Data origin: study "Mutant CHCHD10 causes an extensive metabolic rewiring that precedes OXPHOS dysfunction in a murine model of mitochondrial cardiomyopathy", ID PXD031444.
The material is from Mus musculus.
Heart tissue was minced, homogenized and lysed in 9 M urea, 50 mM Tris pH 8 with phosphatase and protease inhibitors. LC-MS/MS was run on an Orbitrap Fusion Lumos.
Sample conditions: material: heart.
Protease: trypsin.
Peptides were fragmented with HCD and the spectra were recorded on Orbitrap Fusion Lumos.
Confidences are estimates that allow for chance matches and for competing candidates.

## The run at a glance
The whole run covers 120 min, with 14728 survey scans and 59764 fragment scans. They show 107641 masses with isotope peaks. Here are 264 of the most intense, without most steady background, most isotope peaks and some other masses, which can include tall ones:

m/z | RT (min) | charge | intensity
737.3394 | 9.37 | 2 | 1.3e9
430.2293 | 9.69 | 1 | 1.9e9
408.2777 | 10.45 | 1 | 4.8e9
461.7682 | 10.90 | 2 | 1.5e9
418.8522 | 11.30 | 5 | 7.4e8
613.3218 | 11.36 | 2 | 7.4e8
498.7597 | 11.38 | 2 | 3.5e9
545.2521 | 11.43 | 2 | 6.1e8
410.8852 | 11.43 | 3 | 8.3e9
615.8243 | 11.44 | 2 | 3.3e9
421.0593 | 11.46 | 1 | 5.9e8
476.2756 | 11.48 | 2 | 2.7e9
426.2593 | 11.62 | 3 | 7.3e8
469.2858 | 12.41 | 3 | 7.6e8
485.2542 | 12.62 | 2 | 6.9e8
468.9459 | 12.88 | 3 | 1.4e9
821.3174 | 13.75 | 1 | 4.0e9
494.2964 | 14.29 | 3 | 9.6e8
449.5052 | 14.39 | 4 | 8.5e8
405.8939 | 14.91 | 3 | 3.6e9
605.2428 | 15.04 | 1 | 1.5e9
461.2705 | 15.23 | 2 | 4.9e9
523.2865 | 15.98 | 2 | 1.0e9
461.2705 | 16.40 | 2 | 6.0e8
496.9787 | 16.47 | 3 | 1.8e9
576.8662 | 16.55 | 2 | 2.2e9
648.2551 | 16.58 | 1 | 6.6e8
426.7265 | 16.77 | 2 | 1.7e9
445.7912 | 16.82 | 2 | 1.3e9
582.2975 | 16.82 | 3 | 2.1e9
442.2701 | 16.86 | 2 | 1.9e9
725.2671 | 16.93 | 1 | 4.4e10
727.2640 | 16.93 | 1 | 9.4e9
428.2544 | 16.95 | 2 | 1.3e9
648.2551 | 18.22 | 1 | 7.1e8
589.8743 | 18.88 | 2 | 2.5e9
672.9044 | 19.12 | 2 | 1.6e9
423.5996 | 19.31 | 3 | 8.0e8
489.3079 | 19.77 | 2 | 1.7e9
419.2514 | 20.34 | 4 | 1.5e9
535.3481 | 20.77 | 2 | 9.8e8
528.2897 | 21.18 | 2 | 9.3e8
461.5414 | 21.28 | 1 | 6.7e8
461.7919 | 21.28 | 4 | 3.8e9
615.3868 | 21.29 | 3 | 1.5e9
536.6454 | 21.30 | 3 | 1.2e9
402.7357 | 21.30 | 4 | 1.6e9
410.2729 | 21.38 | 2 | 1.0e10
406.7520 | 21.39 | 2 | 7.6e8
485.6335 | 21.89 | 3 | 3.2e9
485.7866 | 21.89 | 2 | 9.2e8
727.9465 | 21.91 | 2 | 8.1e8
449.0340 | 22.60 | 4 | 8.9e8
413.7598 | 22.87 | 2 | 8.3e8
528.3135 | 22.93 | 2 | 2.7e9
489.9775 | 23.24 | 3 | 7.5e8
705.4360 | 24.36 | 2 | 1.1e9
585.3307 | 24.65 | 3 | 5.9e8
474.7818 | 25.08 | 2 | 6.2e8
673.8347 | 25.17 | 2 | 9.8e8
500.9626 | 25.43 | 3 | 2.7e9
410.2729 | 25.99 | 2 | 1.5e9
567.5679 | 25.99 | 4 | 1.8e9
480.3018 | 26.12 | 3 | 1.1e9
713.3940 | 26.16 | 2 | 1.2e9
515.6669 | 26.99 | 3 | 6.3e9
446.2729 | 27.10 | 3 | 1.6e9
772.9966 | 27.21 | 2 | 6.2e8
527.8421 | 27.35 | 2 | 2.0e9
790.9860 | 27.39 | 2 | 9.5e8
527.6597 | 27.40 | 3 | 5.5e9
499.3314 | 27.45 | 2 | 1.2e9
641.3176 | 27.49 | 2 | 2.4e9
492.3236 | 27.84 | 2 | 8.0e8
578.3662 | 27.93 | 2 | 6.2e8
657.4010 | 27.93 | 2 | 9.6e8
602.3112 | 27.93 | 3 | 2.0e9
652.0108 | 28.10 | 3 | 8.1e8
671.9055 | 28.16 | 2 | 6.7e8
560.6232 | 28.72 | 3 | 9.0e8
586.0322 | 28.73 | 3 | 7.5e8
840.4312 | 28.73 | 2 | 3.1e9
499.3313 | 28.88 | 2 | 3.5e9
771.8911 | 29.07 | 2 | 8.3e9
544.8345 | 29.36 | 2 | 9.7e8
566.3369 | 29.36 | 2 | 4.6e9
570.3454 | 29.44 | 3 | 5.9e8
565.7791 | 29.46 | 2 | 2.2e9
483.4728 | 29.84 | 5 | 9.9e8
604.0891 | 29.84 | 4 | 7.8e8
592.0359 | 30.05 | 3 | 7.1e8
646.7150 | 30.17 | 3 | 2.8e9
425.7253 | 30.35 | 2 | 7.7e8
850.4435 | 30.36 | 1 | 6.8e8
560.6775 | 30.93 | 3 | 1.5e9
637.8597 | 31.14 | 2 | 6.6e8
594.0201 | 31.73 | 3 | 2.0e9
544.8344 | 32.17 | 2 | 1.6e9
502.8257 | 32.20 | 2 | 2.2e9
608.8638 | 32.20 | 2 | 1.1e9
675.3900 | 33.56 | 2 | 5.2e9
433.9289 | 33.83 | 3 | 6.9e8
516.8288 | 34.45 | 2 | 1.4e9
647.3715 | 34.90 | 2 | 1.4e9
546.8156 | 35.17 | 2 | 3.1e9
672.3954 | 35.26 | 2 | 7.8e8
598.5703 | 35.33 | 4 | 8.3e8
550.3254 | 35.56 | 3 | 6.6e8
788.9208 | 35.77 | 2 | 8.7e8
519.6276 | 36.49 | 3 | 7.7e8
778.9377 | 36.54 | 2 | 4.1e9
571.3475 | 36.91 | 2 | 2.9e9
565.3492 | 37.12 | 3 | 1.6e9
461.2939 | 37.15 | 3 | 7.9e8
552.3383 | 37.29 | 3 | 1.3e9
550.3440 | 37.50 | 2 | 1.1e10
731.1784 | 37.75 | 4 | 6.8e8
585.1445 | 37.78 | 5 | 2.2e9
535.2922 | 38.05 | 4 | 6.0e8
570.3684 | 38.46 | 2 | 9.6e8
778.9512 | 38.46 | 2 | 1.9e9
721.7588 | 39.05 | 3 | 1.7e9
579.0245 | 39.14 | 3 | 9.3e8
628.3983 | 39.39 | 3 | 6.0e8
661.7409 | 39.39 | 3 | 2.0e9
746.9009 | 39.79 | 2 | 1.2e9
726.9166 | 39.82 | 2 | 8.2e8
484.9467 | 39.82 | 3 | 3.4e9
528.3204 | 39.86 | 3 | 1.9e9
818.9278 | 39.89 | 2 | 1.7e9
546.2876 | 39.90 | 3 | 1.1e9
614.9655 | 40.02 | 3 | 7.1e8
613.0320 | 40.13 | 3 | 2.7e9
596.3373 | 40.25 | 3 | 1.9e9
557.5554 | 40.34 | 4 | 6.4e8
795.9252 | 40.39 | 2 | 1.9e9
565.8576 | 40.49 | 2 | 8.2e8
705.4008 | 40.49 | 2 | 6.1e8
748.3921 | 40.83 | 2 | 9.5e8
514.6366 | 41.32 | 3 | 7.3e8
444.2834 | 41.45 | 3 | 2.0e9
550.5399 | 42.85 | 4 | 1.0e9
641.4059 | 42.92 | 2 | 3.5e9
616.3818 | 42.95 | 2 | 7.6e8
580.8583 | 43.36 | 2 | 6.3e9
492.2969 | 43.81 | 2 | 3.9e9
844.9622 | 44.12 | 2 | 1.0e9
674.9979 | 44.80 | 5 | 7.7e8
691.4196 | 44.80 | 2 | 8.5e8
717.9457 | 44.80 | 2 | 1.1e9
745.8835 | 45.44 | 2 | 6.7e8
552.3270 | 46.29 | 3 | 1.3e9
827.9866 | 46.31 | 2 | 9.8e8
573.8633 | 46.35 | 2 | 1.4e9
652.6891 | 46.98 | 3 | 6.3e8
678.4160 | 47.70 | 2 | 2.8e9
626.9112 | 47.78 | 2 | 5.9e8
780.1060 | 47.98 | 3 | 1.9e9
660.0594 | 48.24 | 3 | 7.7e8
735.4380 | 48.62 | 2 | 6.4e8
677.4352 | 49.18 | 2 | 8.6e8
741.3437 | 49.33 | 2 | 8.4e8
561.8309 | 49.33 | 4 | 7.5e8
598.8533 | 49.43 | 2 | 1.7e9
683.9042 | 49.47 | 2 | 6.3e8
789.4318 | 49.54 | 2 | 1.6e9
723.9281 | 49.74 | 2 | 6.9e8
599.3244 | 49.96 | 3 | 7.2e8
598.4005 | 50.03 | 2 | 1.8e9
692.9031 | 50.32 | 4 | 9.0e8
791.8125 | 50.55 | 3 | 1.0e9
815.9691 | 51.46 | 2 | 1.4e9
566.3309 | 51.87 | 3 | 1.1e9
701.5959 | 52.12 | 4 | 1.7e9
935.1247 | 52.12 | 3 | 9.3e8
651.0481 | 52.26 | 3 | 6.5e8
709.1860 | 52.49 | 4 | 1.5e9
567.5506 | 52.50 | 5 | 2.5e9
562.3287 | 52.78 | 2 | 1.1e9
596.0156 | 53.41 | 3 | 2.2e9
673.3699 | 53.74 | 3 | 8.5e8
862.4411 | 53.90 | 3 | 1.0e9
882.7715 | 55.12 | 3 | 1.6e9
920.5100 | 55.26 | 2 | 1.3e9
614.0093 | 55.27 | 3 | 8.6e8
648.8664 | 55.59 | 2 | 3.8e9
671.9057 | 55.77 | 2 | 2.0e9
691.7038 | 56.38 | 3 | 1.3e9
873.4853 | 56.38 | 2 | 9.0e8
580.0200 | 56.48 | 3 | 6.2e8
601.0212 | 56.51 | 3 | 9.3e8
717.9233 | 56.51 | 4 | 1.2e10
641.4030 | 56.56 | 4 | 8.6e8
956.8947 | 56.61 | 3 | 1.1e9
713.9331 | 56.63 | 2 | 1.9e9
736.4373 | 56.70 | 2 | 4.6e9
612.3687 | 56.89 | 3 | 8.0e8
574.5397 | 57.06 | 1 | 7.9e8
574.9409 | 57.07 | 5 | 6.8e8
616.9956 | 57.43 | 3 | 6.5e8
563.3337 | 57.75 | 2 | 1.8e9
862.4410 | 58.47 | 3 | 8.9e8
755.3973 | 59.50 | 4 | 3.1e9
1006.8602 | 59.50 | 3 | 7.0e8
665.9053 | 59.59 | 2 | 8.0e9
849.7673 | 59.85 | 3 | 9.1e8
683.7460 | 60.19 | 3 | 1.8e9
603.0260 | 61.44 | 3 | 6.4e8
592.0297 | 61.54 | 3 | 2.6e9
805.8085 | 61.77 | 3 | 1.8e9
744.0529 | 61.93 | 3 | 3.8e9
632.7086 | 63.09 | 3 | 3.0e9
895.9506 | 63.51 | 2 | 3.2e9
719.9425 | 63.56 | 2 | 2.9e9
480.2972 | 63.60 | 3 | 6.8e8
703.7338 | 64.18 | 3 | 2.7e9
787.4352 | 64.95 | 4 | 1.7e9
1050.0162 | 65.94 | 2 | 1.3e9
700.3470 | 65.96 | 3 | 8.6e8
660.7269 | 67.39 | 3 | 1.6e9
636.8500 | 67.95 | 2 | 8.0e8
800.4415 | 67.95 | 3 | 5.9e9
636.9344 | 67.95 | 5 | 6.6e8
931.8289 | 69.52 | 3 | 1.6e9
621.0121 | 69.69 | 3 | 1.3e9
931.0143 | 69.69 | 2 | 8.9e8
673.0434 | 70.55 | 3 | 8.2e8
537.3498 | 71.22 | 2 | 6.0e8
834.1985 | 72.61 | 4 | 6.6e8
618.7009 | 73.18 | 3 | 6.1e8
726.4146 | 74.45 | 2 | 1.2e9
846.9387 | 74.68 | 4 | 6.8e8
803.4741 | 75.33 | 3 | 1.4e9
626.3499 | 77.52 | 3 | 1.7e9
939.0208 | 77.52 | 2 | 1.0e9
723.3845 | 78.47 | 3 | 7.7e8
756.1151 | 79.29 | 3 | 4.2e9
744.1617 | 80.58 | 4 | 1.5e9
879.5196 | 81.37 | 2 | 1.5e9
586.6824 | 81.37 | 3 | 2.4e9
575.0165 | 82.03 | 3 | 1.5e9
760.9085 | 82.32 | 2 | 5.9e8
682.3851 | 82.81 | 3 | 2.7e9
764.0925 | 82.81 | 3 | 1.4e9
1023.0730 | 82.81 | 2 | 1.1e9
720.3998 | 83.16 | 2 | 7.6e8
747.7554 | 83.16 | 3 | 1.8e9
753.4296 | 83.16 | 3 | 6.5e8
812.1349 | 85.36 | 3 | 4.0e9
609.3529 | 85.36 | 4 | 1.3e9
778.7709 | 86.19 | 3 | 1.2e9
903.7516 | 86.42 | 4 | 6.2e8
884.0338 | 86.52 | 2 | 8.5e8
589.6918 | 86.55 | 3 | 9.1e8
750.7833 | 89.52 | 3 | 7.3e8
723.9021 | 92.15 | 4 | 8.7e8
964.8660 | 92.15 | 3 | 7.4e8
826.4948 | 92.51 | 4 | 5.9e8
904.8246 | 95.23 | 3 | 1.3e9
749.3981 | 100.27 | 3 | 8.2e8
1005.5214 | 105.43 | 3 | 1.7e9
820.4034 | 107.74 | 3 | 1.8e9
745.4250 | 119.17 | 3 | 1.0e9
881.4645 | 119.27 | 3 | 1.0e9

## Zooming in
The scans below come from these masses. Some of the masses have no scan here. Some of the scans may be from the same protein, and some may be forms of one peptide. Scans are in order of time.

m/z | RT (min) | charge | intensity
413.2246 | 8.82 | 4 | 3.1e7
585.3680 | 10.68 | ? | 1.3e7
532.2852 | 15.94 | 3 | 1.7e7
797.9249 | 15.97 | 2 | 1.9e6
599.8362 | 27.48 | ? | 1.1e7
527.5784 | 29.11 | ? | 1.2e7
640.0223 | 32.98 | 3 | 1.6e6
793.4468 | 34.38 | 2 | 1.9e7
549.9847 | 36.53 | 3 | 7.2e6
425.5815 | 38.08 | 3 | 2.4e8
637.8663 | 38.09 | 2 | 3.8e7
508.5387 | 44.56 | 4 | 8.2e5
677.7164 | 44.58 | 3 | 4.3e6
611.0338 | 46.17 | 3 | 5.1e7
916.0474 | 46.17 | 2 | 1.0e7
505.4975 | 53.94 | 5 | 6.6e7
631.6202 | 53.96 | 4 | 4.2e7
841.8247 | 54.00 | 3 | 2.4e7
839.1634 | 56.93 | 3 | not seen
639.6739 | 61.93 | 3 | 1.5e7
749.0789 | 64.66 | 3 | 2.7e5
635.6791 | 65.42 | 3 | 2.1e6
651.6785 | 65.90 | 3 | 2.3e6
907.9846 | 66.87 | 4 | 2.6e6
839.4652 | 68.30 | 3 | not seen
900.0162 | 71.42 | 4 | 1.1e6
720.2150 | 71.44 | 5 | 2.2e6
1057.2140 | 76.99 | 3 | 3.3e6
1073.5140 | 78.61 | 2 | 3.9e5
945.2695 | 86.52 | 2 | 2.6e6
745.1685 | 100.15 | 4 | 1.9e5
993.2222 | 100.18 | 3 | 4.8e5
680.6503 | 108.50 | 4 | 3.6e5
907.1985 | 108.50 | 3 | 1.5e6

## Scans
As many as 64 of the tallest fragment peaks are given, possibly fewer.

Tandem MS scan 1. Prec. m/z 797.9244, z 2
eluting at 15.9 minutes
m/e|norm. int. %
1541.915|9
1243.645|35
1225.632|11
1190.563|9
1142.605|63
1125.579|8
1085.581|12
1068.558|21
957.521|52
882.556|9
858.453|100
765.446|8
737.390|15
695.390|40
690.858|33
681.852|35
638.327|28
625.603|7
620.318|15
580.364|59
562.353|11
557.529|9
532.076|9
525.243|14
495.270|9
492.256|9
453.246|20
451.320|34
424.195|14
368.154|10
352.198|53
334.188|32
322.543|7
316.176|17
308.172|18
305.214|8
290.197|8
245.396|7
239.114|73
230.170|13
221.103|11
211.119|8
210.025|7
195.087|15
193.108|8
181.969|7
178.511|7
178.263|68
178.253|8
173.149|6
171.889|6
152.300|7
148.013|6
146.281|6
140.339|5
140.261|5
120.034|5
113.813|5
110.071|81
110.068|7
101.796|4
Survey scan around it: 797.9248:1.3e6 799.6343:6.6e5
Top hit: ITHTGQVYDEK[TMTpro], confident, 99%
Protein: NADH dehydrogenase [ubiquinone] iron-sulfur protein 6, mitochondrial (Ndufs6, P52503)
Fragment assignments: y1 at 451.320; y2 at 580.364; y3 at 695.390; y4 at 858.453; y5 at 957.521; y6 at 1085.581; y7 at 1142.605; y8 at 1243.645; y9^2 at 690.858; b3 at 352.198; b4 at 453.246; b6 at 638.327; b7 at 737.390; y2-H2O at 562.353; y6-NH3 at 1068.558; y7-NH3 at 1125.579; y8-H2O at 1225.632; y9-H2O^2 at 681.852; b3-H2O at 334.188; b5-H2O at 492.256; b6-H2O at 620.318; TH-CO internal at 211.119; TH-H2O internal at 221.103; TH internal at 239.114; HTGQ internal at 424.195; Imm-H at 110.071; intact tag at 305.214

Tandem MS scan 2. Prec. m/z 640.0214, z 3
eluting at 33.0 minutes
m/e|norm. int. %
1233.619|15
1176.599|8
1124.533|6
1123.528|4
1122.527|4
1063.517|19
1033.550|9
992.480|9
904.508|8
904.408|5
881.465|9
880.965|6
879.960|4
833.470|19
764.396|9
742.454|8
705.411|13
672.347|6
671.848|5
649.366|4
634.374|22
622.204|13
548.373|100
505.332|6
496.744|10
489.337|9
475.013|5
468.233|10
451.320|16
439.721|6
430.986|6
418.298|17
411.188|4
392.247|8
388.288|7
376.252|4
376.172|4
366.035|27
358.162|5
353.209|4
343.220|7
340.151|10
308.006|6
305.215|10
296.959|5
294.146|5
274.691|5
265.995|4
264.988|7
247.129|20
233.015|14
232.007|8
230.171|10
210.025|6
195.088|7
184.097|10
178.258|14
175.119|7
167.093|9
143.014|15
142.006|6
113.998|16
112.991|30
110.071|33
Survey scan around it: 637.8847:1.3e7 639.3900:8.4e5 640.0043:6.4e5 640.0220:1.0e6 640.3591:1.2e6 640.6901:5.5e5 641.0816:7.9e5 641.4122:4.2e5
Top hit: [TMTpro]-IAC[Carbamidomethyl]DGGGGALGHPK[TMTpro], confident, 99%
Protein: NADH dehydrogenase [ubiquinone] iron-sulfur protein 6, mitochondrial (Ndufs6, P52503)
Fragment assignments: y1 at 451.320; y2 at 548.373; y2^2 at 274.691; y3^2 at 343.220; y4 at 742.454; b1 at 418.298; b2 at 489.337; b3 at 649.366; b4 at 764.396; b8 at 992.480; b9 at 1063.517; b10 at 1176.599; b11 at 1233.619; Imm-H at 110.071; intact tag at 305.215

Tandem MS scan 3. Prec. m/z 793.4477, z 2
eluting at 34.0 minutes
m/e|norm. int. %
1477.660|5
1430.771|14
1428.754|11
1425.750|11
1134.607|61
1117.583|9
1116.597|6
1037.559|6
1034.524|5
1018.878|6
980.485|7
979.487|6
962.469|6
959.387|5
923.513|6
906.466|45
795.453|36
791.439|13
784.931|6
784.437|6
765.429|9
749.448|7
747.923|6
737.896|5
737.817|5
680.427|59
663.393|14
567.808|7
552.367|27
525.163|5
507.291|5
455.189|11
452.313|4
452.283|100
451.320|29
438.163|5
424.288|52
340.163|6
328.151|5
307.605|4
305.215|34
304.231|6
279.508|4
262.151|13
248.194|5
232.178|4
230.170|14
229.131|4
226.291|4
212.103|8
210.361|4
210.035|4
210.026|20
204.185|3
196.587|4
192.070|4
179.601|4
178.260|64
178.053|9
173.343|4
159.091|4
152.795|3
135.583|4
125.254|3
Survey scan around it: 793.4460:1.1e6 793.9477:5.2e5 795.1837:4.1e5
Top hit: [TMTpro]-NC[Carbamidomethyl]VLDQTK[TMTpro], tentative, 50%
Protein: Integrin alpha-IIb (Itga2b, Q9QUM0), if the peptide is right
Fragment assignments: y1 at 451.320; y2 at 552.367; y3 at 680.427; y4 at 795.453; b4 at 791.439; b5 at 906.466; b6 at 1034.524; y3-NH3 at 663.393; prec-H2O^2 at 784.437; prec-NH3^2 at 784.931; intact tag at 305.215

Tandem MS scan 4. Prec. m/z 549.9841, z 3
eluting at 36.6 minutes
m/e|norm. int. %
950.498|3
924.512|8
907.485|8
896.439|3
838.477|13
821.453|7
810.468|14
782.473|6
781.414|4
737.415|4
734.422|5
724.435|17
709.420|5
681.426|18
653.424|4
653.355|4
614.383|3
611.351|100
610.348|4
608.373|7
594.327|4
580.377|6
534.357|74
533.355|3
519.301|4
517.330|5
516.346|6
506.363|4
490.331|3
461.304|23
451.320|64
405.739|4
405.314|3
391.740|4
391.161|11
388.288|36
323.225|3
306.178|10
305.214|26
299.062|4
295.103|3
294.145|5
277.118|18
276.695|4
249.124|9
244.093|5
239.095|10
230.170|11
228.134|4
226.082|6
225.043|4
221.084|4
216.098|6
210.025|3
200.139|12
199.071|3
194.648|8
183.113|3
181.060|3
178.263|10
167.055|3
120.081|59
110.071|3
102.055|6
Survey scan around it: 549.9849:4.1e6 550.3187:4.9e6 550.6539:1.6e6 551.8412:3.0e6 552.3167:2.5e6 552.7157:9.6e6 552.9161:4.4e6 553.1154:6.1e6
Top hit: TK[TMTpro]FENLC[Carbamidomethyl]K[TMTpro], confident, 99%
Protein: Heat shock protein HSP 90-alpha (Hsp90aa1, P07901)
Fragment assignments: y1 at 451.320; y2 at 611.351; y2^2 at 306.178; y3 at 724.435; y4 at 838.477; b2 at 534.357; b3 at 681.426; b4 at 810.468; b4^2 at 405.739; b5 at 924.512; b6^2 at 519.301; y2-NH3 at 594.327; y4-NH3 at 821.453; y5-NH3 at 950.498; b2-H2O at 516.346; b2-NH3 at 517.330; b5-NH3 at 907.485; a2 at 506.363; a4 at 782.473; NL-CO internal at 200.139; EN-CO internal at 216.098; EN-H2O internal at 226.082; NL internal at 228.134; EN internal at 244.093; FE-CO internal at 249.124; FE internal at 277.118; FEN internal at 391.161; K[TMTpro]F internal at 580.377; K[TMTpro]FE internal at 709.420; Imm-E at 102.055; Imm-F at 120.081; intact tag at 305.214

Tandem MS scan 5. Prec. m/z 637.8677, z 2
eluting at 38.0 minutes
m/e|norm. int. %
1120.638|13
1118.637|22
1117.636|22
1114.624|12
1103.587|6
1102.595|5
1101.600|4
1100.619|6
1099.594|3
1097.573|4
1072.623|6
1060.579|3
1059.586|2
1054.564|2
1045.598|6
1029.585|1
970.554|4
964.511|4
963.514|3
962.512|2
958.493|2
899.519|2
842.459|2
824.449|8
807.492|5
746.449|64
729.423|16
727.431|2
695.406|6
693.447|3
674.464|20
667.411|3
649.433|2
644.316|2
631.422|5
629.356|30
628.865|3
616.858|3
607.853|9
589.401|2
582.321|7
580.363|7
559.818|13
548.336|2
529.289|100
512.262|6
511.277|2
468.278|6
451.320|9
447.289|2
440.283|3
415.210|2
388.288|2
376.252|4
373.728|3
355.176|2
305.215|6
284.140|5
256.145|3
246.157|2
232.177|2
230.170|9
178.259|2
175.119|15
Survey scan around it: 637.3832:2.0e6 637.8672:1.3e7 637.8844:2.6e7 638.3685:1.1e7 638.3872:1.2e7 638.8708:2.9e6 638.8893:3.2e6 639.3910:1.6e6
Top hit: [TMTpro]-GLRDPWAR, fairly confident, 95%
Protein: NADH dehydrogenase [ubiquinone] 1 beta subcomplex subunit 3 (Ndufb3, Q9CQZ6)
Fragment assignments: y1 at 175.119; y2 at 246.157; y4 at 529.289; y5 at 644.316; b3 at 631.422; b4 at 746.449; b4^2 at 373.728; b6 at 1029.585; b7 at 1100.619; y3-NH3 at 415.210; y4-H2O at 511.277; y4-NH3 at 512.262; b4-NH3 at 729.423; a7 at 1072.623; prec-H2O^2 at 628.865; prec-NH3^2 at 629.356; PW-CO internal at 256.145; PW internal at 284.140; PWA internal at 355.176; intact tag at 305.215

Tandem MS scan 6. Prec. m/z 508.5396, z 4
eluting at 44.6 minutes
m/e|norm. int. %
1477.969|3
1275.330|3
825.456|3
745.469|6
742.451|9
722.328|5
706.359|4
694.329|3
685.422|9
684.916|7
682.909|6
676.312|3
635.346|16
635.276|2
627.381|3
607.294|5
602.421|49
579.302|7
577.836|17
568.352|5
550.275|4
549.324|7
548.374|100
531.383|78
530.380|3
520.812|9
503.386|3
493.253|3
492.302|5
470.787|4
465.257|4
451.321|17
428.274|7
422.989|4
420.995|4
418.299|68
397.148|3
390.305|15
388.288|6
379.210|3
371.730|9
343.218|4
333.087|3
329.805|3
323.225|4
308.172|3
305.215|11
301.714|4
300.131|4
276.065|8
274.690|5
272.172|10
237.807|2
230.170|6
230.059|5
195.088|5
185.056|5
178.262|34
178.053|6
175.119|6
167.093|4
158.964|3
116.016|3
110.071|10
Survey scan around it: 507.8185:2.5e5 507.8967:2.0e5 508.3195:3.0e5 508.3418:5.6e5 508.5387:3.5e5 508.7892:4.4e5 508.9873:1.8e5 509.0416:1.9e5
Against scan 2, this peptide measures about 113.09 Da heavier. Recurring here: scan 2's b1, y1, y2, y2^2, y3^2 and y4. Moved by the same mass: scan 2's b2 to 602.421 (b3 here).
Top hit: [TMTpro]-IIAC[Carbamidomethyl]DGGGGALGHPK[TMTpro], confident, 99%
Protein: NADH dehydrogenase [ubiquinone] iron-sulfur protein 6, mitochondrial (Ndufs6, P52503)
Fragment assignments: y1 at 451.321; y2 at 548.374; y2^2 at 274.690; y3^2 at 343.218; y4 at 742.451; y4^2 at 371.730; y5^2 at 428.274; y7^2 at 492.302; y8^2 at 520.812; y9^2 at 549.324; y10^2 at 577.836; y11^2 at 635.346; b1 at 418.299; b2 at 531.383; b3 at 602.421; y12-H2O^2 at 706.359; a1 at 390.305; a2 at 503.386; GH-CO internal at 167.093; GH internal at 195.088; C[Carbamidomethyl]D internal at 276.065; LGH internal at 308.172; C[Carbamidomethyl]DG internal at 333.087; ALGH internal at 379.210; Imm-H at 110.071; intact tag at 305.215

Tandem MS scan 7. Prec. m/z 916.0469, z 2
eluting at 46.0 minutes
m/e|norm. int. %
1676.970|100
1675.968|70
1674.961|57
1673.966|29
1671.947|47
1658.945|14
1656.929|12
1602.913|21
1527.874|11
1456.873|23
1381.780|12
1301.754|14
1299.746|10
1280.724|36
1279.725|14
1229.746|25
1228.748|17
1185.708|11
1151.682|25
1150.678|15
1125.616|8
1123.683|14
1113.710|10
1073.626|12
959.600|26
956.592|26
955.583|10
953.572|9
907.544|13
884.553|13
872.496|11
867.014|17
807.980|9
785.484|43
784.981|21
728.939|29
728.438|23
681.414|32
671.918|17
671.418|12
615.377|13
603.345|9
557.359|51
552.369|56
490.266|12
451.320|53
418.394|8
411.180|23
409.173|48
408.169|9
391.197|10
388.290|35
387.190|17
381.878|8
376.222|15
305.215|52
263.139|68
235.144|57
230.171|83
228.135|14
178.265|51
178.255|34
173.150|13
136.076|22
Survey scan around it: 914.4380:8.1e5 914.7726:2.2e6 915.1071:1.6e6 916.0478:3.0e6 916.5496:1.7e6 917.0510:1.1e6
Top hit: VYINLDK[TMTpro]ETK[TMTpro], confident, 99%
Protein: NADH dehydrogenase [ubiquinone] iron-sulfur protein 6, mitochondrial (Ndufs6, P52503)
Fragment assignments: y1 at 451.320; y2 at 552.369; y3 at 681.414; y4 at 1113.710; y5 at 1228.748; y6^2 at 671.418; y7^2 at 728.438; y8^2 at 784.981; b2 at 263.139; b3 at 376.222; b4 at 490.266; b5 at 603.345; b7 at 1150.678; b8 at 1279.725; a2 at 235.144; prec-NH3^2 at 907.544; YIN internal at 391.197; Imm-Y at 136.076; intact tag at 305.215; y6^2 M+1 at 671.918; y7^2 M+1 at 728.939; y5 M+1 at 1229.746

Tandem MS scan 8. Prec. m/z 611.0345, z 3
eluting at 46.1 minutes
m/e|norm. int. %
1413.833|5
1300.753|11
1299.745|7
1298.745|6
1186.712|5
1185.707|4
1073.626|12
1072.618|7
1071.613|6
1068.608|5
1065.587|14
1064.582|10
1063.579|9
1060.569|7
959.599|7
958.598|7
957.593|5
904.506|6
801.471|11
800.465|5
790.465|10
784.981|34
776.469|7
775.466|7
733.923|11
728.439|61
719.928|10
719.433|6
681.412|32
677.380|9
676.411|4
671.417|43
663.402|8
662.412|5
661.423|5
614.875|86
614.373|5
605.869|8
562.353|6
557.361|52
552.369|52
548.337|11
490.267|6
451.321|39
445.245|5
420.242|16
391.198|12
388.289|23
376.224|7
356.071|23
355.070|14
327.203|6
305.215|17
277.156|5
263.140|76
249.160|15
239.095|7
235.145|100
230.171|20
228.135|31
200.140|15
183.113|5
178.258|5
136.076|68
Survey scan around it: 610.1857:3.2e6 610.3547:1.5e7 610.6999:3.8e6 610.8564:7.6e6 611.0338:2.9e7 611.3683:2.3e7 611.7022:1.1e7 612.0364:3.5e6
The same neutral mass as scan 7, in a different charge state and at about the same time. The peaks in common include scan 7's b3, b4, y1, y2, y3, y6^2, y7^2 and y8^2.
Top hit: VYINLDK[TMTpro]ETK[TMTpro], confident, 99%
Protein: NADH dehydrogenase [ubiquinone] iron-sulfur protein 6, mitochondrial (Ndufs6, P52503)
Fragment assignments: y1 at 451.321; y2 at 552.369; y3 at 681.412; y4^2 at 557.361; y5^2 at 614.875; y6^2 at 671.417; y7^2 at 728.439; y8^2 at 784.981; b2 at 263.140; b3 at 376.224; b4 at 490.267; y3-H2O at 663.402; y5-H2O^2 at 605.869; y6-H2O^2 at 662.412; y7-H2O^2 at 719.433; y7-NH3^2 at 719.928; y8-NH3^2 at 776.469; a2 at 235.145; IN-CO internal at 200.140; IN internal at 228.135; YI-CO internal at 249.160; YI internal at 277.156; YIN internal at 391.198; DK[TMTpro] internal at 548.337; K[TMTpro]E internal at 562.353; LDK[TMTpro] internal at 661.423; DK[TMTpro]E internal at 677.380; NLDK[TMTpro] internal at 775.466; LDK[TMTpro]E internal at 790.465; Imm-Y at 136.076; intact tag at 305.215

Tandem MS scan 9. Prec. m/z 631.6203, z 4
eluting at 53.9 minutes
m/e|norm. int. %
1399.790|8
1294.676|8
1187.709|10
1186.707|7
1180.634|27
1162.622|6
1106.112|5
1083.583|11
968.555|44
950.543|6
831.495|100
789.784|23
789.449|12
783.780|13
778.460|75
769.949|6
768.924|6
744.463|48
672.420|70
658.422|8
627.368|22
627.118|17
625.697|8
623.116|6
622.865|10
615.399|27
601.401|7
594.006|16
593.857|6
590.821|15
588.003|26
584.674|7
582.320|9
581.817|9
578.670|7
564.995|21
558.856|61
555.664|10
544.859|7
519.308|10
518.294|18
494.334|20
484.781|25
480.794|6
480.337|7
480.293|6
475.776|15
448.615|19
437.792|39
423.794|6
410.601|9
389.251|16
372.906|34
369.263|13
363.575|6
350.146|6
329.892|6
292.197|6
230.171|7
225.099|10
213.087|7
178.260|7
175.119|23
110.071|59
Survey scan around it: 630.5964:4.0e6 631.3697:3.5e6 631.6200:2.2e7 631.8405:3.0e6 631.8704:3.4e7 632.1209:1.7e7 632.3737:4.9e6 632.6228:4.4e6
Top hit: [TMTpro]-K[TMTpro]HLEINPDHSIIETLR, confident, 99%
Protein: Heat shock protein HSP 90-alpha (Hsp90aa1, P07901)
Fragment assignments: y1 at 175.119; y3 at 389.251; y4 at 518.294; y6 at 744.463; y7 at 831.495; y8 at 968.555; y8^2 at 484.781; y9 at 1083.583; y10 at 1180.634; y10^2 at 590.821; y11 at 1294.676; b1^2 at 369.263; b2^2 at 437.792; b2^3 at 292.197; b3^2 at 494.334; b3^3 at 329.892; b4^2 at 558.856; b4^3 at 372.906; b5^2 at 615.399; b5^3 at 410.601; b6^2 at 672.420; b6^3 at 448.615; b8^2 at 778.460; b8^3 at 519.308; b9^3 at 564.995; b10^3 at 594.006; b15^3 at 783.780; y8-H2O at 950.543; y8-H2O^2 at 475.776; y10-H2O at 1162.622; y10-H2O^2 at 581.817; b8-NH3^2 at 769.949; prec-H2O^4 at 627.118; prec-NH3^4 at 627.368; PD internal at 213.087; HS internal at 225.099; PDH internal at 350.146; Imm-H at 110.071; y10-H2O^2 M+1 at 582.320

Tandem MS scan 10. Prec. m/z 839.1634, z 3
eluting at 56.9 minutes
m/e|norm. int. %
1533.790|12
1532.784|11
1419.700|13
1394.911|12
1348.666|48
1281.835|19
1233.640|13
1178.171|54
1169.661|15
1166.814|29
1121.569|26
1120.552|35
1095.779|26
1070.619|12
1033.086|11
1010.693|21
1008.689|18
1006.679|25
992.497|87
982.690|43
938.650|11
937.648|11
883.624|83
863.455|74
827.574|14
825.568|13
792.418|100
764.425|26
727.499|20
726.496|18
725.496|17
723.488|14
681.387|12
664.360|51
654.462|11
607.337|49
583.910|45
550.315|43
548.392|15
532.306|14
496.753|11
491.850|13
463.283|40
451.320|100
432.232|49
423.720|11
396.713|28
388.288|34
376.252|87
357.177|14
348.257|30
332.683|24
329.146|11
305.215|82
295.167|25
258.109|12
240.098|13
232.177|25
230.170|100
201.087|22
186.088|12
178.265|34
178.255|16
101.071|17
Top hit: [TMTpro]-ALGM[Oxidation]TS[Dehydrated]SQDRALVK[TMTpro]K[TMTpro], doubtful, 25% / [TMTpro]-ALGM[Oxidation]T[Dehydrated]SSQDRALVK[TMTpro]K[TMTpro], doubtful, 25% / [TMTpro]-ALGM[Oxidation]TSSQD[Dehydrated]RALVK[TMTpro]K[TMTpro], doubtful, 20% / [TMTpro]-ALGM[Oxidation]TSS[Dehydrated]QDRALVK[TMTpro]K[TMTpro], doubtful, 15%
Protein: Neurabin-1 (Ppp1r9a, H3BJD6)
Fragment assignments for the first candidate: y1 at 451.320; y2 at 883.624; y3 at 982.690; y3^2 at 491.850; y4 at 1095.779; y4^2 at 548.392; y5 at 1166.814; y5^2 at 583.910; y14^2 at 1070.619; b1 at 376.252; b6 at 863.455; b12 at 1533.790; b14^2 at 1033.086; a1 at 348.257; TS[Dehydrated]S-H2O internal at 240.098; TS[Dehydrated]S internal at 258.109; Imm-Q at 101.071; intact tag at 305.215

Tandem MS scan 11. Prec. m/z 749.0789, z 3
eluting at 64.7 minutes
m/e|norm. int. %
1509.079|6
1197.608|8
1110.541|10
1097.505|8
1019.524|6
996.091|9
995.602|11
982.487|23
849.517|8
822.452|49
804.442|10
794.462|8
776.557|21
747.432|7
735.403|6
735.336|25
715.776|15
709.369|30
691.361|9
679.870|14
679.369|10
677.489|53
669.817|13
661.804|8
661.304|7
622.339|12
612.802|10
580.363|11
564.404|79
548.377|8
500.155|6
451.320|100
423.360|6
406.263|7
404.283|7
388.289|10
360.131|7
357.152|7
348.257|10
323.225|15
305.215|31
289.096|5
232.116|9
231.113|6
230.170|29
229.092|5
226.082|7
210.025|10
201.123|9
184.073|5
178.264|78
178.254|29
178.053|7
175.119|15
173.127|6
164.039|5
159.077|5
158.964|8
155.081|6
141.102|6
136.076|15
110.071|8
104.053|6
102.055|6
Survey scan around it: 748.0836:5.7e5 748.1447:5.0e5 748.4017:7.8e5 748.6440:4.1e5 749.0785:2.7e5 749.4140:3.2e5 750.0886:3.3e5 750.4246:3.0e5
Top hit: [TMTpro]-TSESLC[Carbamidomethyl]QNNMVILK[TMTpro], confident, 99%
Protein: Exportin-1 (Xpo1, Q6P5F9)
Fragment assignments: y1 at 451.320; y2 at 564.404; y3 at 677.489; y4 at 776.557; b1 at 406.263; b3 at 622.339; b4 at 709.369; b5 at 822.452; b6 at 982.487; b7 at 1110.541; b4-H2O at 691.361; b5-H2O at 804.442; a5 at 794.462; SL-CO internal at 173.127; SL internal at 201.123; NN internal at 229.092; C[Carbamidomethyl]Q internal at 289.096; QNN internal at 357.152; Imm-E at 102.055; Imm-M at 104.053; intact tag at 305.215

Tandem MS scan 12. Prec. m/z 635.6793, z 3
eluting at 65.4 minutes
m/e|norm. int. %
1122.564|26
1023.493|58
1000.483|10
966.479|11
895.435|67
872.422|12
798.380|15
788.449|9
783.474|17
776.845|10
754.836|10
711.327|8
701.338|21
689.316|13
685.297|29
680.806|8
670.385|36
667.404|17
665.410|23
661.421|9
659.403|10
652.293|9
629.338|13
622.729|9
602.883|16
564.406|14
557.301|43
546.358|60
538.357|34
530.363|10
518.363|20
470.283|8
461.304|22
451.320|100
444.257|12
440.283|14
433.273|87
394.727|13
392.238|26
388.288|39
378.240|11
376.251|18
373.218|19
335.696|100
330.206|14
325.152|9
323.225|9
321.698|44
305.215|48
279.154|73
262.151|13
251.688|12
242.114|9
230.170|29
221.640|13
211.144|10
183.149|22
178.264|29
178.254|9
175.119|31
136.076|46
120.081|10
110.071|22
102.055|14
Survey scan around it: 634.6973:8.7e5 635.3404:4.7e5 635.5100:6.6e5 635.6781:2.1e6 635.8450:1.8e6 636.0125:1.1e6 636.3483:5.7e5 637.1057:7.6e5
Top hit: [TMTpro]-HDLLVGAPLYMESR, confident, 99%
Protein: Integrin alpha-IIb (Itga2b, Q9QUM0)
Fragment assignments: y1 at 175.119; y2 at 262.151; y5 at 685.297; y6 at 798.380; y7 at 895.435; y8 at 966.479; y9 at 1023.493; y10 at 1122.564; b1^2 at 221.640; b2 at 557.301; b2^2 at 279.154; b3 at 670.385; b3^2 at 335.696; b4 at 783.474; b4^2 at 392.238; b6^2 at 470.283; PL-CO internal at 183.149; PL internal at 211.144; Imm-E at 102.055; Imm-H at 110.071; Imm-Y at 136.076; intact tag at 305.215

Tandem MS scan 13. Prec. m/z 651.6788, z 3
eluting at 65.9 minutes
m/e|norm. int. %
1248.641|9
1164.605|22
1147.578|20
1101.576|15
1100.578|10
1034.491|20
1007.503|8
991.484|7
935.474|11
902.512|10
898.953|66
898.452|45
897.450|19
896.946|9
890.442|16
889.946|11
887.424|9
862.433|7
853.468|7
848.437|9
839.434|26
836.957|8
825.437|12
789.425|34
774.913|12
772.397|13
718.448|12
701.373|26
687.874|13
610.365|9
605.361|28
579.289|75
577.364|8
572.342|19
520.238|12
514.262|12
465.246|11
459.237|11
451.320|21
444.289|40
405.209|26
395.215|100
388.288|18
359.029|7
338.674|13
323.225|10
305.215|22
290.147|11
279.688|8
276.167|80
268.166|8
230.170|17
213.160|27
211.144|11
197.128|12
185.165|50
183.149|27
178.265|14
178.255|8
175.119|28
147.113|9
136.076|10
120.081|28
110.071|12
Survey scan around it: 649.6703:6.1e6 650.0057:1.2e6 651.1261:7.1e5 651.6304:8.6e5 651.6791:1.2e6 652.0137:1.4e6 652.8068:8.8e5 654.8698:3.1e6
Top hit: [TMTpro]-C[Carbamidomethyl]NPLLFDLRDETR, confident, 99%
Protein: Integrin alpha-IIb (Itga2b, Q9QUM0)
Fragment assignments: y1 at 175.119; y2 at 276.167; y3 at 405.209; y4 at 520.238; y5^2 at 338.674; y6^2 at 395.215; y11^2 at 687.874; b1 at 465.246; b2 at 579.289; b4 at 789.425; b5 at 902.512; b7 at 1164.605; b10^2 at 774.913; b11^2 at 839.434; y7-NH3 at 887.424; y8-NH3 at 1034.491; b4-NH3 at 772.397; b7-NH3 at 1147.578; PL-CO internal at 183.149; PL internal at 211.144; LRDE internal at 514.262; Imm-F at 120.081; intact tag at 305.215

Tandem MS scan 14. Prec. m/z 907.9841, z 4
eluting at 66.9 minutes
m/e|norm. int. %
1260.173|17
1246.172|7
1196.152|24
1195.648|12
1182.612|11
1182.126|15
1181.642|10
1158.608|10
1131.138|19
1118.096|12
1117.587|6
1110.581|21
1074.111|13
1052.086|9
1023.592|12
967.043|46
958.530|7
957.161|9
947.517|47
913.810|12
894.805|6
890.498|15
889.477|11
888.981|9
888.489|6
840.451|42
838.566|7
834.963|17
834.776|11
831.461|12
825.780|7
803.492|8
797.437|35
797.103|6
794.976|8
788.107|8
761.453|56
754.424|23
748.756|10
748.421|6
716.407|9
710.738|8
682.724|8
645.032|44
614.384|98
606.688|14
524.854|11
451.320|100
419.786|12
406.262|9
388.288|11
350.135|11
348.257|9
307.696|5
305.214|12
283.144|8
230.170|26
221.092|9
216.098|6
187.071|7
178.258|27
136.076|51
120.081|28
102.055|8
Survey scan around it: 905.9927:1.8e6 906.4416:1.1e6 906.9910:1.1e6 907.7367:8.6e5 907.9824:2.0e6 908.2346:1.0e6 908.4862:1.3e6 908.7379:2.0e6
Top hit: [TMTpro]-TK[TMTpro]PIWTRNPDDITNEEYGEFYK[TMTpro], confident, 99%
Protein: Heat shock protein HSP 90-alpha (Hsp90aa1, P07901)
Fragment assignments: y1 at 451.320; y2 at 614.384; y2^2 at 307.696; y3 at 761.453; y4 at 890.498; y5 at 947.517; y6 at 1110.581; b1 at 406.262; b2 at 838.566; b2^2 at 419.786; b4^2 at 524.854; b8^2 at 803.492; b10^3 at 606.688; b11^2 at 967.043; b11^3 at 645.032; b12^2 at 1023.592; b12^3 at 682.724; b13^2 at 1074.111; b13^3 at 716.407; b14^2 at 1131.138; b14^3 at 754.424; b15^2 at 1195.648; b15^3 at 797.437; b16^2 at 1260.173; b16^3 at 840.451; b17^3 at 894.805; b18^3 at 913.810; b8-NH3^2 at 794.976; b11-NH3^2 at 958.530; GE internal at 187.071; TN internal at 216.098; YG internal at 221.092; EYG internal at 350.135; Imm-E at 102.055; Imm-F at 120.081; Imm-Y at 136.076; intact tag at 305.214; b15^2 M+1 at 1196.152

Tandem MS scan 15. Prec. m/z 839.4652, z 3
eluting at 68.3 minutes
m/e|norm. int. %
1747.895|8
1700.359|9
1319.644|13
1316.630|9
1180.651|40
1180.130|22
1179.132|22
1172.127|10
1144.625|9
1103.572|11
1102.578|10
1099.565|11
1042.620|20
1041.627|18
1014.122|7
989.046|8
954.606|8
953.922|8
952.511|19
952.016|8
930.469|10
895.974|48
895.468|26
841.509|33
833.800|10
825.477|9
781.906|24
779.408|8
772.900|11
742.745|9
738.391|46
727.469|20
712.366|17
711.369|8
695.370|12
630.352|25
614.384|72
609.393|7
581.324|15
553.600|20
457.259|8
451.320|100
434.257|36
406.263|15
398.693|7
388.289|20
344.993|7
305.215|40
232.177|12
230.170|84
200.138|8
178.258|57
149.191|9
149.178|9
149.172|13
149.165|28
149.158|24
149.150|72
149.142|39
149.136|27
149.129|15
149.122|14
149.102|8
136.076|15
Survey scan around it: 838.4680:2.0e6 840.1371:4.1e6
Top hit: [TMTpro]-EFMK[TMTpro]DTDSINLYK[TMTpro], fairly confident, 90%
Protein: Exportin-1 (Xpo1, Q6P5F9)
Fragment assignments: y1 at 451.320; y2 at 614.384; y3 at 727.469; y4 at 841.509; y6 at 1041.627; b1 at 434.257; b2 at 581.324; b3 at 712.366; b5^2 at 630.352; b7^2 at 738.391; b8^2 at 781.906; b10^2 at 895.468; b11^2 at 952.016; b8-H2O^2 at 772.900; a1 at 406.263; prec-NH3^3 at 833.800; Imm-Y at 136.076; intact tag at 305.215; b10^2 M+1 at 895.974

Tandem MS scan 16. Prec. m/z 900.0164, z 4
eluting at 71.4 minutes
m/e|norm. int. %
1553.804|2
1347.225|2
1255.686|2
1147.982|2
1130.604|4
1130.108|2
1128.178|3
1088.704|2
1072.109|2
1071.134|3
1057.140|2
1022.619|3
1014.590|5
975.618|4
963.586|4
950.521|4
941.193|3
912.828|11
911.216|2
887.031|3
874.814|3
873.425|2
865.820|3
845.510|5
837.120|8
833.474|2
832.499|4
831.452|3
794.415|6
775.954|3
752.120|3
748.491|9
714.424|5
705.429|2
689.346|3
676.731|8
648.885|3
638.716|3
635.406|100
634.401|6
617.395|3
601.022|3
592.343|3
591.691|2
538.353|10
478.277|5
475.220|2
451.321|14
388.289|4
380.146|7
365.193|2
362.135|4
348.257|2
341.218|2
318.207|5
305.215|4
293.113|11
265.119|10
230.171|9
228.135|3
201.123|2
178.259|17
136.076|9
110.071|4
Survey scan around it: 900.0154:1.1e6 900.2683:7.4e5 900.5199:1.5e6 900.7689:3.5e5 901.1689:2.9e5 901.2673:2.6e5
Top hit: YESLTDPSK[TMTpro]LDSGK[TMTpro]ELHINLIPSK[TMTpro], confident, 99%
Protein: Heat shock protein HSP 90-alpha (Hsp90aa1, P07901)
Fragment assignments: y1 at 451.321; y2 at 538.353; y3 at 635.406; y3^2 at 318.207; y4 at 748.491; y6 at 975.618; y7 at 1088.704; y13^2 at 1022.619; y18^3 at 963.586; b2 at 293.113; b3 at 380.146; b11 at 1553.804; b15^2 at 1130.108; b17^3 at 837.120; b18^3 at 874.814; b19^3 at 912.828; b20^3 at 950.521; y3-H2O at 617.395; y14-H2O^2 at 1071.134; y15-NH3^2 at 1128.178; b3-H2O at 362.135; b4-H2O at 475.220; a2 at 265.119; SL internal at 201.123; IN internal at 228.135; INL internal at 341.218; HIN internal at 365.193; LHIN internal at 478.277; PSK[TMTpro]LD internal at 845.510; Imm-H at 110.071; Imm-Y at 136.076; intact tag at 305.215; b15^2 M+1 at 1130.604

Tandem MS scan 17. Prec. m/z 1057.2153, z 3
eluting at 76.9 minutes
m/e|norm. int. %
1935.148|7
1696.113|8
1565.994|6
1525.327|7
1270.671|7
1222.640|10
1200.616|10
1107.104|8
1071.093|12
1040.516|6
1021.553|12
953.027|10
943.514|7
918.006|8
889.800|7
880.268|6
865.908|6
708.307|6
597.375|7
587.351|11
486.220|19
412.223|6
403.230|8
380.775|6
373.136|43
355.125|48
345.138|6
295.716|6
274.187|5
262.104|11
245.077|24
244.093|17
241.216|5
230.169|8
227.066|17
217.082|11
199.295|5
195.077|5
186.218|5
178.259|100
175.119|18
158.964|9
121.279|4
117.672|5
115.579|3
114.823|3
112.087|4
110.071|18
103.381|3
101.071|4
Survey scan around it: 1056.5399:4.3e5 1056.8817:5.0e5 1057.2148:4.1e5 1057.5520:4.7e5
Top hit: not identified

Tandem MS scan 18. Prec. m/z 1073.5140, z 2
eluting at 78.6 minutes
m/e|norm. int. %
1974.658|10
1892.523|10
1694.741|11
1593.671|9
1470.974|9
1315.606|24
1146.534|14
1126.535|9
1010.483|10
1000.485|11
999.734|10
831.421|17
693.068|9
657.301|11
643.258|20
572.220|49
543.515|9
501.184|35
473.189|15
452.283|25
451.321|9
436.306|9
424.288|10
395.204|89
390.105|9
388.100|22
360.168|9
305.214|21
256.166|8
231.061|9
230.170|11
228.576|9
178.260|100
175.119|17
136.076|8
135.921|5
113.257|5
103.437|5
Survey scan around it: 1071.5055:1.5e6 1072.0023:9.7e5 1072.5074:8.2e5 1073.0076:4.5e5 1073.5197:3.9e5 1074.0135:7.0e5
Top hit: [TMTpro]-FTYDNSNPVFFDGYR, confident, 99%
Protein: Integrin alpha-IIb (Itga2b, Q9QUM0)
Fragment assignments: y1 at 175.119; y3 at 395.204; y5 at 657.301; y8 at 1000.485; y11 at 1315.606; y14 at 1694.741; b1 at 452.283; b4 at 831.421; b7 at 1146.534; a1 at 424.288; Imm-Y at 136.076; intact tag at 305.214

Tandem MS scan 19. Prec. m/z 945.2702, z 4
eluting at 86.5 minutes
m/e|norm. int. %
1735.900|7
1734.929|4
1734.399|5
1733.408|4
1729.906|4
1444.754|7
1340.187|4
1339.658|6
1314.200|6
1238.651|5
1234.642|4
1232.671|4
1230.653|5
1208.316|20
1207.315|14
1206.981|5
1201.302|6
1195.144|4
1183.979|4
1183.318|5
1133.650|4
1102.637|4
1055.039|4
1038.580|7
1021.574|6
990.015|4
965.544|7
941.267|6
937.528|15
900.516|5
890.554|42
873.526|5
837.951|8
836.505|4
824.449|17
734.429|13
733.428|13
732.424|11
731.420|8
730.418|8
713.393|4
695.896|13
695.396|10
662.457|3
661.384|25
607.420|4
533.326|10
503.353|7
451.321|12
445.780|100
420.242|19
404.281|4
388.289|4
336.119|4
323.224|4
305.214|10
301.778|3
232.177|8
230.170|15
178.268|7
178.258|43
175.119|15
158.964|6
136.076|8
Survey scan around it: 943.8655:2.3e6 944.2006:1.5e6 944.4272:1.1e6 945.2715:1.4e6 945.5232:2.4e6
Top hit: [TMTpro]-DLQYITISK[TMTpro]EELSSGDSLSPDPWK[TMTpro]R as its M+1 isotope, confident, 99%
Protein: Afadin (Afdn, Q9QZQ1)
Fragment assignments: y1 at 175.119; y2 at 607.420; y4 at 890.554; y4^2 at 445.780; y6 at 1102.637; y9^2 at 695.396; y13 at 1735.900; b1 at 420.242; b2 at 533.326; b3 at 661.384; b4 at 824.449; b5 at 937.528; b6 at 1038.580; b10^2 at 900.516; y4-NH3 at 873.526; b7-H2O at 1133.650; Imm-Y at 136.076; intact tag at 305.214; y9^2 M+1 at 695.896

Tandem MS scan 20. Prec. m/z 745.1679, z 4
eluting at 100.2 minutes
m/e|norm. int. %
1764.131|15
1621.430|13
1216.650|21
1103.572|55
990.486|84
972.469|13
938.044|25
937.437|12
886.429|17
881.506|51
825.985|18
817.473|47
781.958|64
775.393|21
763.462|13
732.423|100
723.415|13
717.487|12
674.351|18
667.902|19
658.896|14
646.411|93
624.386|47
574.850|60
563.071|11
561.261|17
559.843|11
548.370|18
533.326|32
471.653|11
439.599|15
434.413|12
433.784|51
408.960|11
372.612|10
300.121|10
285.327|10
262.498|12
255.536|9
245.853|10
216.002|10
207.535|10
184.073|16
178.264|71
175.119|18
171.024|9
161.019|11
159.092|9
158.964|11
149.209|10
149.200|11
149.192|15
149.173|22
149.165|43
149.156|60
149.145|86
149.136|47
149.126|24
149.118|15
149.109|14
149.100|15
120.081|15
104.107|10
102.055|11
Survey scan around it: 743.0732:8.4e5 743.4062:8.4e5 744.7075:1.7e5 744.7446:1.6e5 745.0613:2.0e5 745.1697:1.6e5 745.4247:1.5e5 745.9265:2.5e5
Top hit: [TMTpro]-EK[TMTpro]PGQVSEVAQLISQTLEQER, confident, 98%
Protein: Neurabin-1 (Ppp1r9a, H3BJD6)
Fragment assignments: y1 at 175.119; y4 at 561.261; y5 at 674.351; y6 at 775.393; y8 at 990.486; y9 at 1103.572; y10 at 1216.650; b2^2 at 433.784; b5^2 at 574.850; b6^2 at 624.386; b7^2 at 667.902; b8^2 at 732.423; b9^2 at 781.958; b10^2 at 817.473; b11^2 at 881.506; b12^2 at 938.044; y7-NH3 at 886.429; y8-H2O at 972.469; b7-H2O^2 at 658.896; b8-H2O^2 at 723.415; Imm-E at 102.055

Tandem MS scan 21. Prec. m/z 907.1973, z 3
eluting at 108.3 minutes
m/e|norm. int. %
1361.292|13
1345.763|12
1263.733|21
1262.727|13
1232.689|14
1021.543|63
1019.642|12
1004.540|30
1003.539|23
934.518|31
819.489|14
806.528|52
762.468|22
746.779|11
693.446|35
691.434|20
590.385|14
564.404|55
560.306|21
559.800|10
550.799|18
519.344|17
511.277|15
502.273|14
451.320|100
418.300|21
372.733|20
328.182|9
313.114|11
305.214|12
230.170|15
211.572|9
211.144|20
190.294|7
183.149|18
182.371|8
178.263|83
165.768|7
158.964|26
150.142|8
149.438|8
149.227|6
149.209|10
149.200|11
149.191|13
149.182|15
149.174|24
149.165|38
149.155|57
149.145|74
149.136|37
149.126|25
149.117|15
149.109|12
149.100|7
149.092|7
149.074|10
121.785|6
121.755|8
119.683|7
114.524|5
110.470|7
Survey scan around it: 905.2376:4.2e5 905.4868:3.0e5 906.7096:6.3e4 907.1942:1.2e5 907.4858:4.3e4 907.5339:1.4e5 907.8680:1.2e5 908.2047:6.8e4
Top hit: [TMTpro]-LTATAGDSPLLIGADNVLELK[TMTpro], confident, 99%
Protein: Integrin alpha-IIb (Itga2b, Q9QUM0)
Fragment assignments: y1 at 451.320; y2 at 564.404; y3 at 693.446; y4 at 806.528; y6 at 1019.642; y9 at 1262.727; b1 at 418.300; b2 at 519.344; b3 at 590.385; b4 at 691.434; b5 at 762.468; b6 at 819.489; b7 at 934.518; b8 at 1021.543; b8-H2O at 1003.539; intact tag at 305.214

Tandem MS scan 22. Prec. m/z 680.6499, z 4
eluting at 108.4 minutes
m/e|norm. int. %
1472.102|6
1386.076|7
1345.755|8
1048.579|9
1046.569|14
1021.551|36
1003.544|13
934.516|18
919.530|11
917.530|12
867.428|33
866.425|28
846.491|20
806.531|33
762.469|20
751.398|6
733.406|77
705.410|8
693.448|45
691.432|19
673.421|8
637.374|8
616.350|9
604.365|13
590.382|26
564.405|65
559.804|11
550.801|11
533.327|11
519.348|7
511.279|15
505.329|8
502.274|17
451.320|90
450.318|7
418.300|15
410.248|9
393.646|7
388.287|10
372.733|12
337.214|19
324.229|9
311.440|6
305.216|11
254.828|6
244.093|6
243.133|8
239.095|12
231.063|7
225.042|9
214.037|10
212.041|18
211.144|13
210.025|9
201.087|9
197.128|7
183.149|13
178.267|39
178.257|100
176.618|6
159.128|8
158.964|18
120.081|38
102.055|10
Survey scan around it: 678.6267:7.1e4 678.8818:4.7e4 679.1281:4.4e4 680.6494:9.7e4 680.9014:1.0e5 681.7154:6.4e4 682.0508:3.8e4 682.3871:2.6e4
The same neutral mass as scan 21, at another charge and at about the same time. Recurring here: that scan's b4, b5, b7, b8, y1, y2, y3 and y4.
Top hit: [TMTpro]-LTATAGDSPLLIGADNVLELK[TMTpro], confident, 99%
Protein: Integrin alpha-IIb (Itga2b, Q9QUM0)
Fragment assignments: y1 at 451.320; y2 at 564.405; y3 at 693.448; y4 at 806.531; b1 at 418.300; b2 at 519.348; b3 at 590.382; b4 at 691.432; b5 at 762.469; b7 at 934.516; b8 at 1021.551; b4-H2O at 673.421; b8-H2O at 1003.544; AGD internal at 244.093; PLL internal at 324.229; Imm-E at 102.055; intact tag at 305.216

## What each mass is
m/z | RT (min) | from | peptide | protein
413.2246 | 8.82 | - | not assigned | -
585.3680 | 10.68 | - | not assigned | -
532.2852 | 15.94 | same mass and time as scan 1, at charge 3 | ITHTGQVYDEK[TMTpro] | Ndufs6
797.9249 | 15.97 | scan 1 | ITHTGQVYDEK[TMTpro] | Ndufs6
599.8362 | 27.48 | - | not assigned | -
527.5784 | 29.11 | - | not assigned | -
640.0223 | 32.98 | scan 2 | [TMTpro]-IAC[Carbamidomethyl]DGGGGALGHPK[TMTpro] | Ndufs6
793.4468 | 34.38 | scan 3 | [TMTpro]-NC[Carbamidomethyl]VLDQTK[TMTpro] (only a guess) | Itga2b, if the peptide is right
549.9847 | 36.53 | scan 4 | TK[TMTpro]FENLC[Carbamidomethyl]K[TMTpro] | Hsp90aa1
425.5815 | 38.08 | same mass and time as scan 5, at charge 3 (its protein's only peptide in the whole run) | [TMTpro]-GLRDPWAR | Ndufb3 (rests on one peptide)
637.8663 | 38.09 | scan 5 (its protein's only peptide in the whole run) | [TMTpro]-GLRDPWAR | Ndufb3 (rests on one peptide)
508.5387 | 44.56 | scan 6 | [TMTpro]-IIAC[Carbamidomethyl]DGGGGALGHPK[TMTpro] | Ndufs6
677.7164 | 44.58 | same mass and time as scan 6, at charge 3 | [TMTpro]-IIAC[Carbamidomethyl]DGGGGALGHPK[TMTpro] | Ndufs6
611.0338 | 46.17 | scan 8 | VYINLDK[TMTpro]ETK[TMTpro] | Ndufs6
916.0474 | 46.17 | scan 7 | VYINLDK[TMTpro]ETK[TMTpro] | Ndufs6
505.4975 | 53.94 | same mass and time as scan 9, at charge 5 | [TMTpro]-K[TMTpro]HLEINPDHSIIETLR | Hsp90aa1
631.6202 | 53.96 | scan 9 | [TMTpro]-K[TMTpro]HLEINPDHSIIETLR | Hsp90aa1
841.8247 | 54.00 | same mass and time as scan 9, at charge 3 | [TMTpro]-K[TMTpro]HLEINPDHSIIETLR | Hsp90aa1
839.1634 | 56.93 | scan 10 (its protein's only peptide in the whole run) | [TMTpro]-ALGM[Oxidation]TS[Dehydrated]SQDRALVK[TMTpro]K[TMTpro] (site uncertain) | Ppp1r9a (rests on one peptide)
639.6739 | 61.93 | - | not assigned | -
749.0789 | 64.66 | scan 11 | [TMTpro]-TSESLC[Carbamidomethyl]QNNMVILK[TMTpro] | Xpo1
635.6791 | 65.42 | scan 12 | [TMTpro]-HDLLVGAPLYMESR | Itga2b
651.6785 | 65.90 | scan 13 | [TMTpro]-C[Carbamidomethyl]NPLLFDLRDETR | Itga2b
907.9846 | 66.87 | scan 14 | [TMTpro]-TK[TMTpro]PIWTRNPDDITNEEYGEFYK[TMTpro] | Hsp90aa1
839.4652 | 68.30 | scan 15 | [TMTpro]-EFMK[TMTpro]DTDSINLYK[TMTpro] | Xpo1
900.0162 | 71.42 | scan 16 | YESLTDPSK[TMTpro]LDSGK[TMTpro]ELHINLIPSK[TMTpro] | Hsp90aa1
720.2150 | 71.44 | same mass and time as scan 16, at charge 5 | YESLTDPSK[TMTpro]LDSGK[TMTpro]ELHINLIPSK[TMTpro] | Hsp90aa1
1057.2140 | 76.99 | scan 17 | not assigned | -
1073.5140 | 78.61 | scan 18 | [TMTpro]-FTYDNSNPVFFDGYR | Itga2b
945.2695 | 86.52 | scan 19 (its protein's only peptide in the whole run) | [TMTpro]-DLQYITISK[TMTpro]EELSSGDSLSPDPWK[TMTpro]R as its M+1 isotope | Afdn (rests on one peptide)
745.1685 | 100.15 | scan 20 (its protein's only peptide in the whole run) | [TMTpro]-EK[TMTpro]PGQVSEVAQLISQTLEQER | Ppp1r9a (rests on one peptide)
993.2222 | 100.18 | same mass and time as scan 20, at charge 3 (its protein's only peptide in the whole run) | [TMTpro]-EK[TMTpro]PGQVSEVAQLISQTLEQER | Ppp1r9a (rests on one peptide)
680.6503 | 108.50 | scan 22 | [TMTpro]-LTATAGDSPLLIGADNVLELK[TMTpro] | Itga2b
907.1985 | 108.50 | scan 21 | [TMTpro]-LTATAGDSPLLIGADNVLELK[TMTpro] | Itga2b

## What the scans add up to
- Scans 1, 2, 6, 7 and 8: 4 peptides of NADH dehydrogenase [ubiquinone] iron-sulfur protein 6, mitochondrial (Ndufs6, P52503). These scans cover residues 31-41 and 76-100 of its 116 residues.
- Scans 4, 9, 14 and 16: 4 peptides of Heat shock protein HSP 90-alpha (Hsp90aa1, P07901). These scans cover residues 61-84, 294-315, 567-574 and 633-648 of its 733 residues.
- Scans 10 and 20: 2 peptides of Neurabin-1 (Ppp1r9a, H3BJD6). These scans cover residues 592-612 and 1227-1241 of its 1292 residues.
- Scans 11 and 15: 2 peptides of Exportin-1 (Xpo1, Q6P5F9). These scans cover residues 159-172 and 443-455 of its 1071 residues.
- Scans 12, 13, 18, 21 and 22: 4 peptides of Integrin alpha-IIb (Itga2b, Q9QUM0). These scans cover residues 96-108, 251-265, 334-347 and 644-664 of its 1033 residues. Scan 3 may belong here too.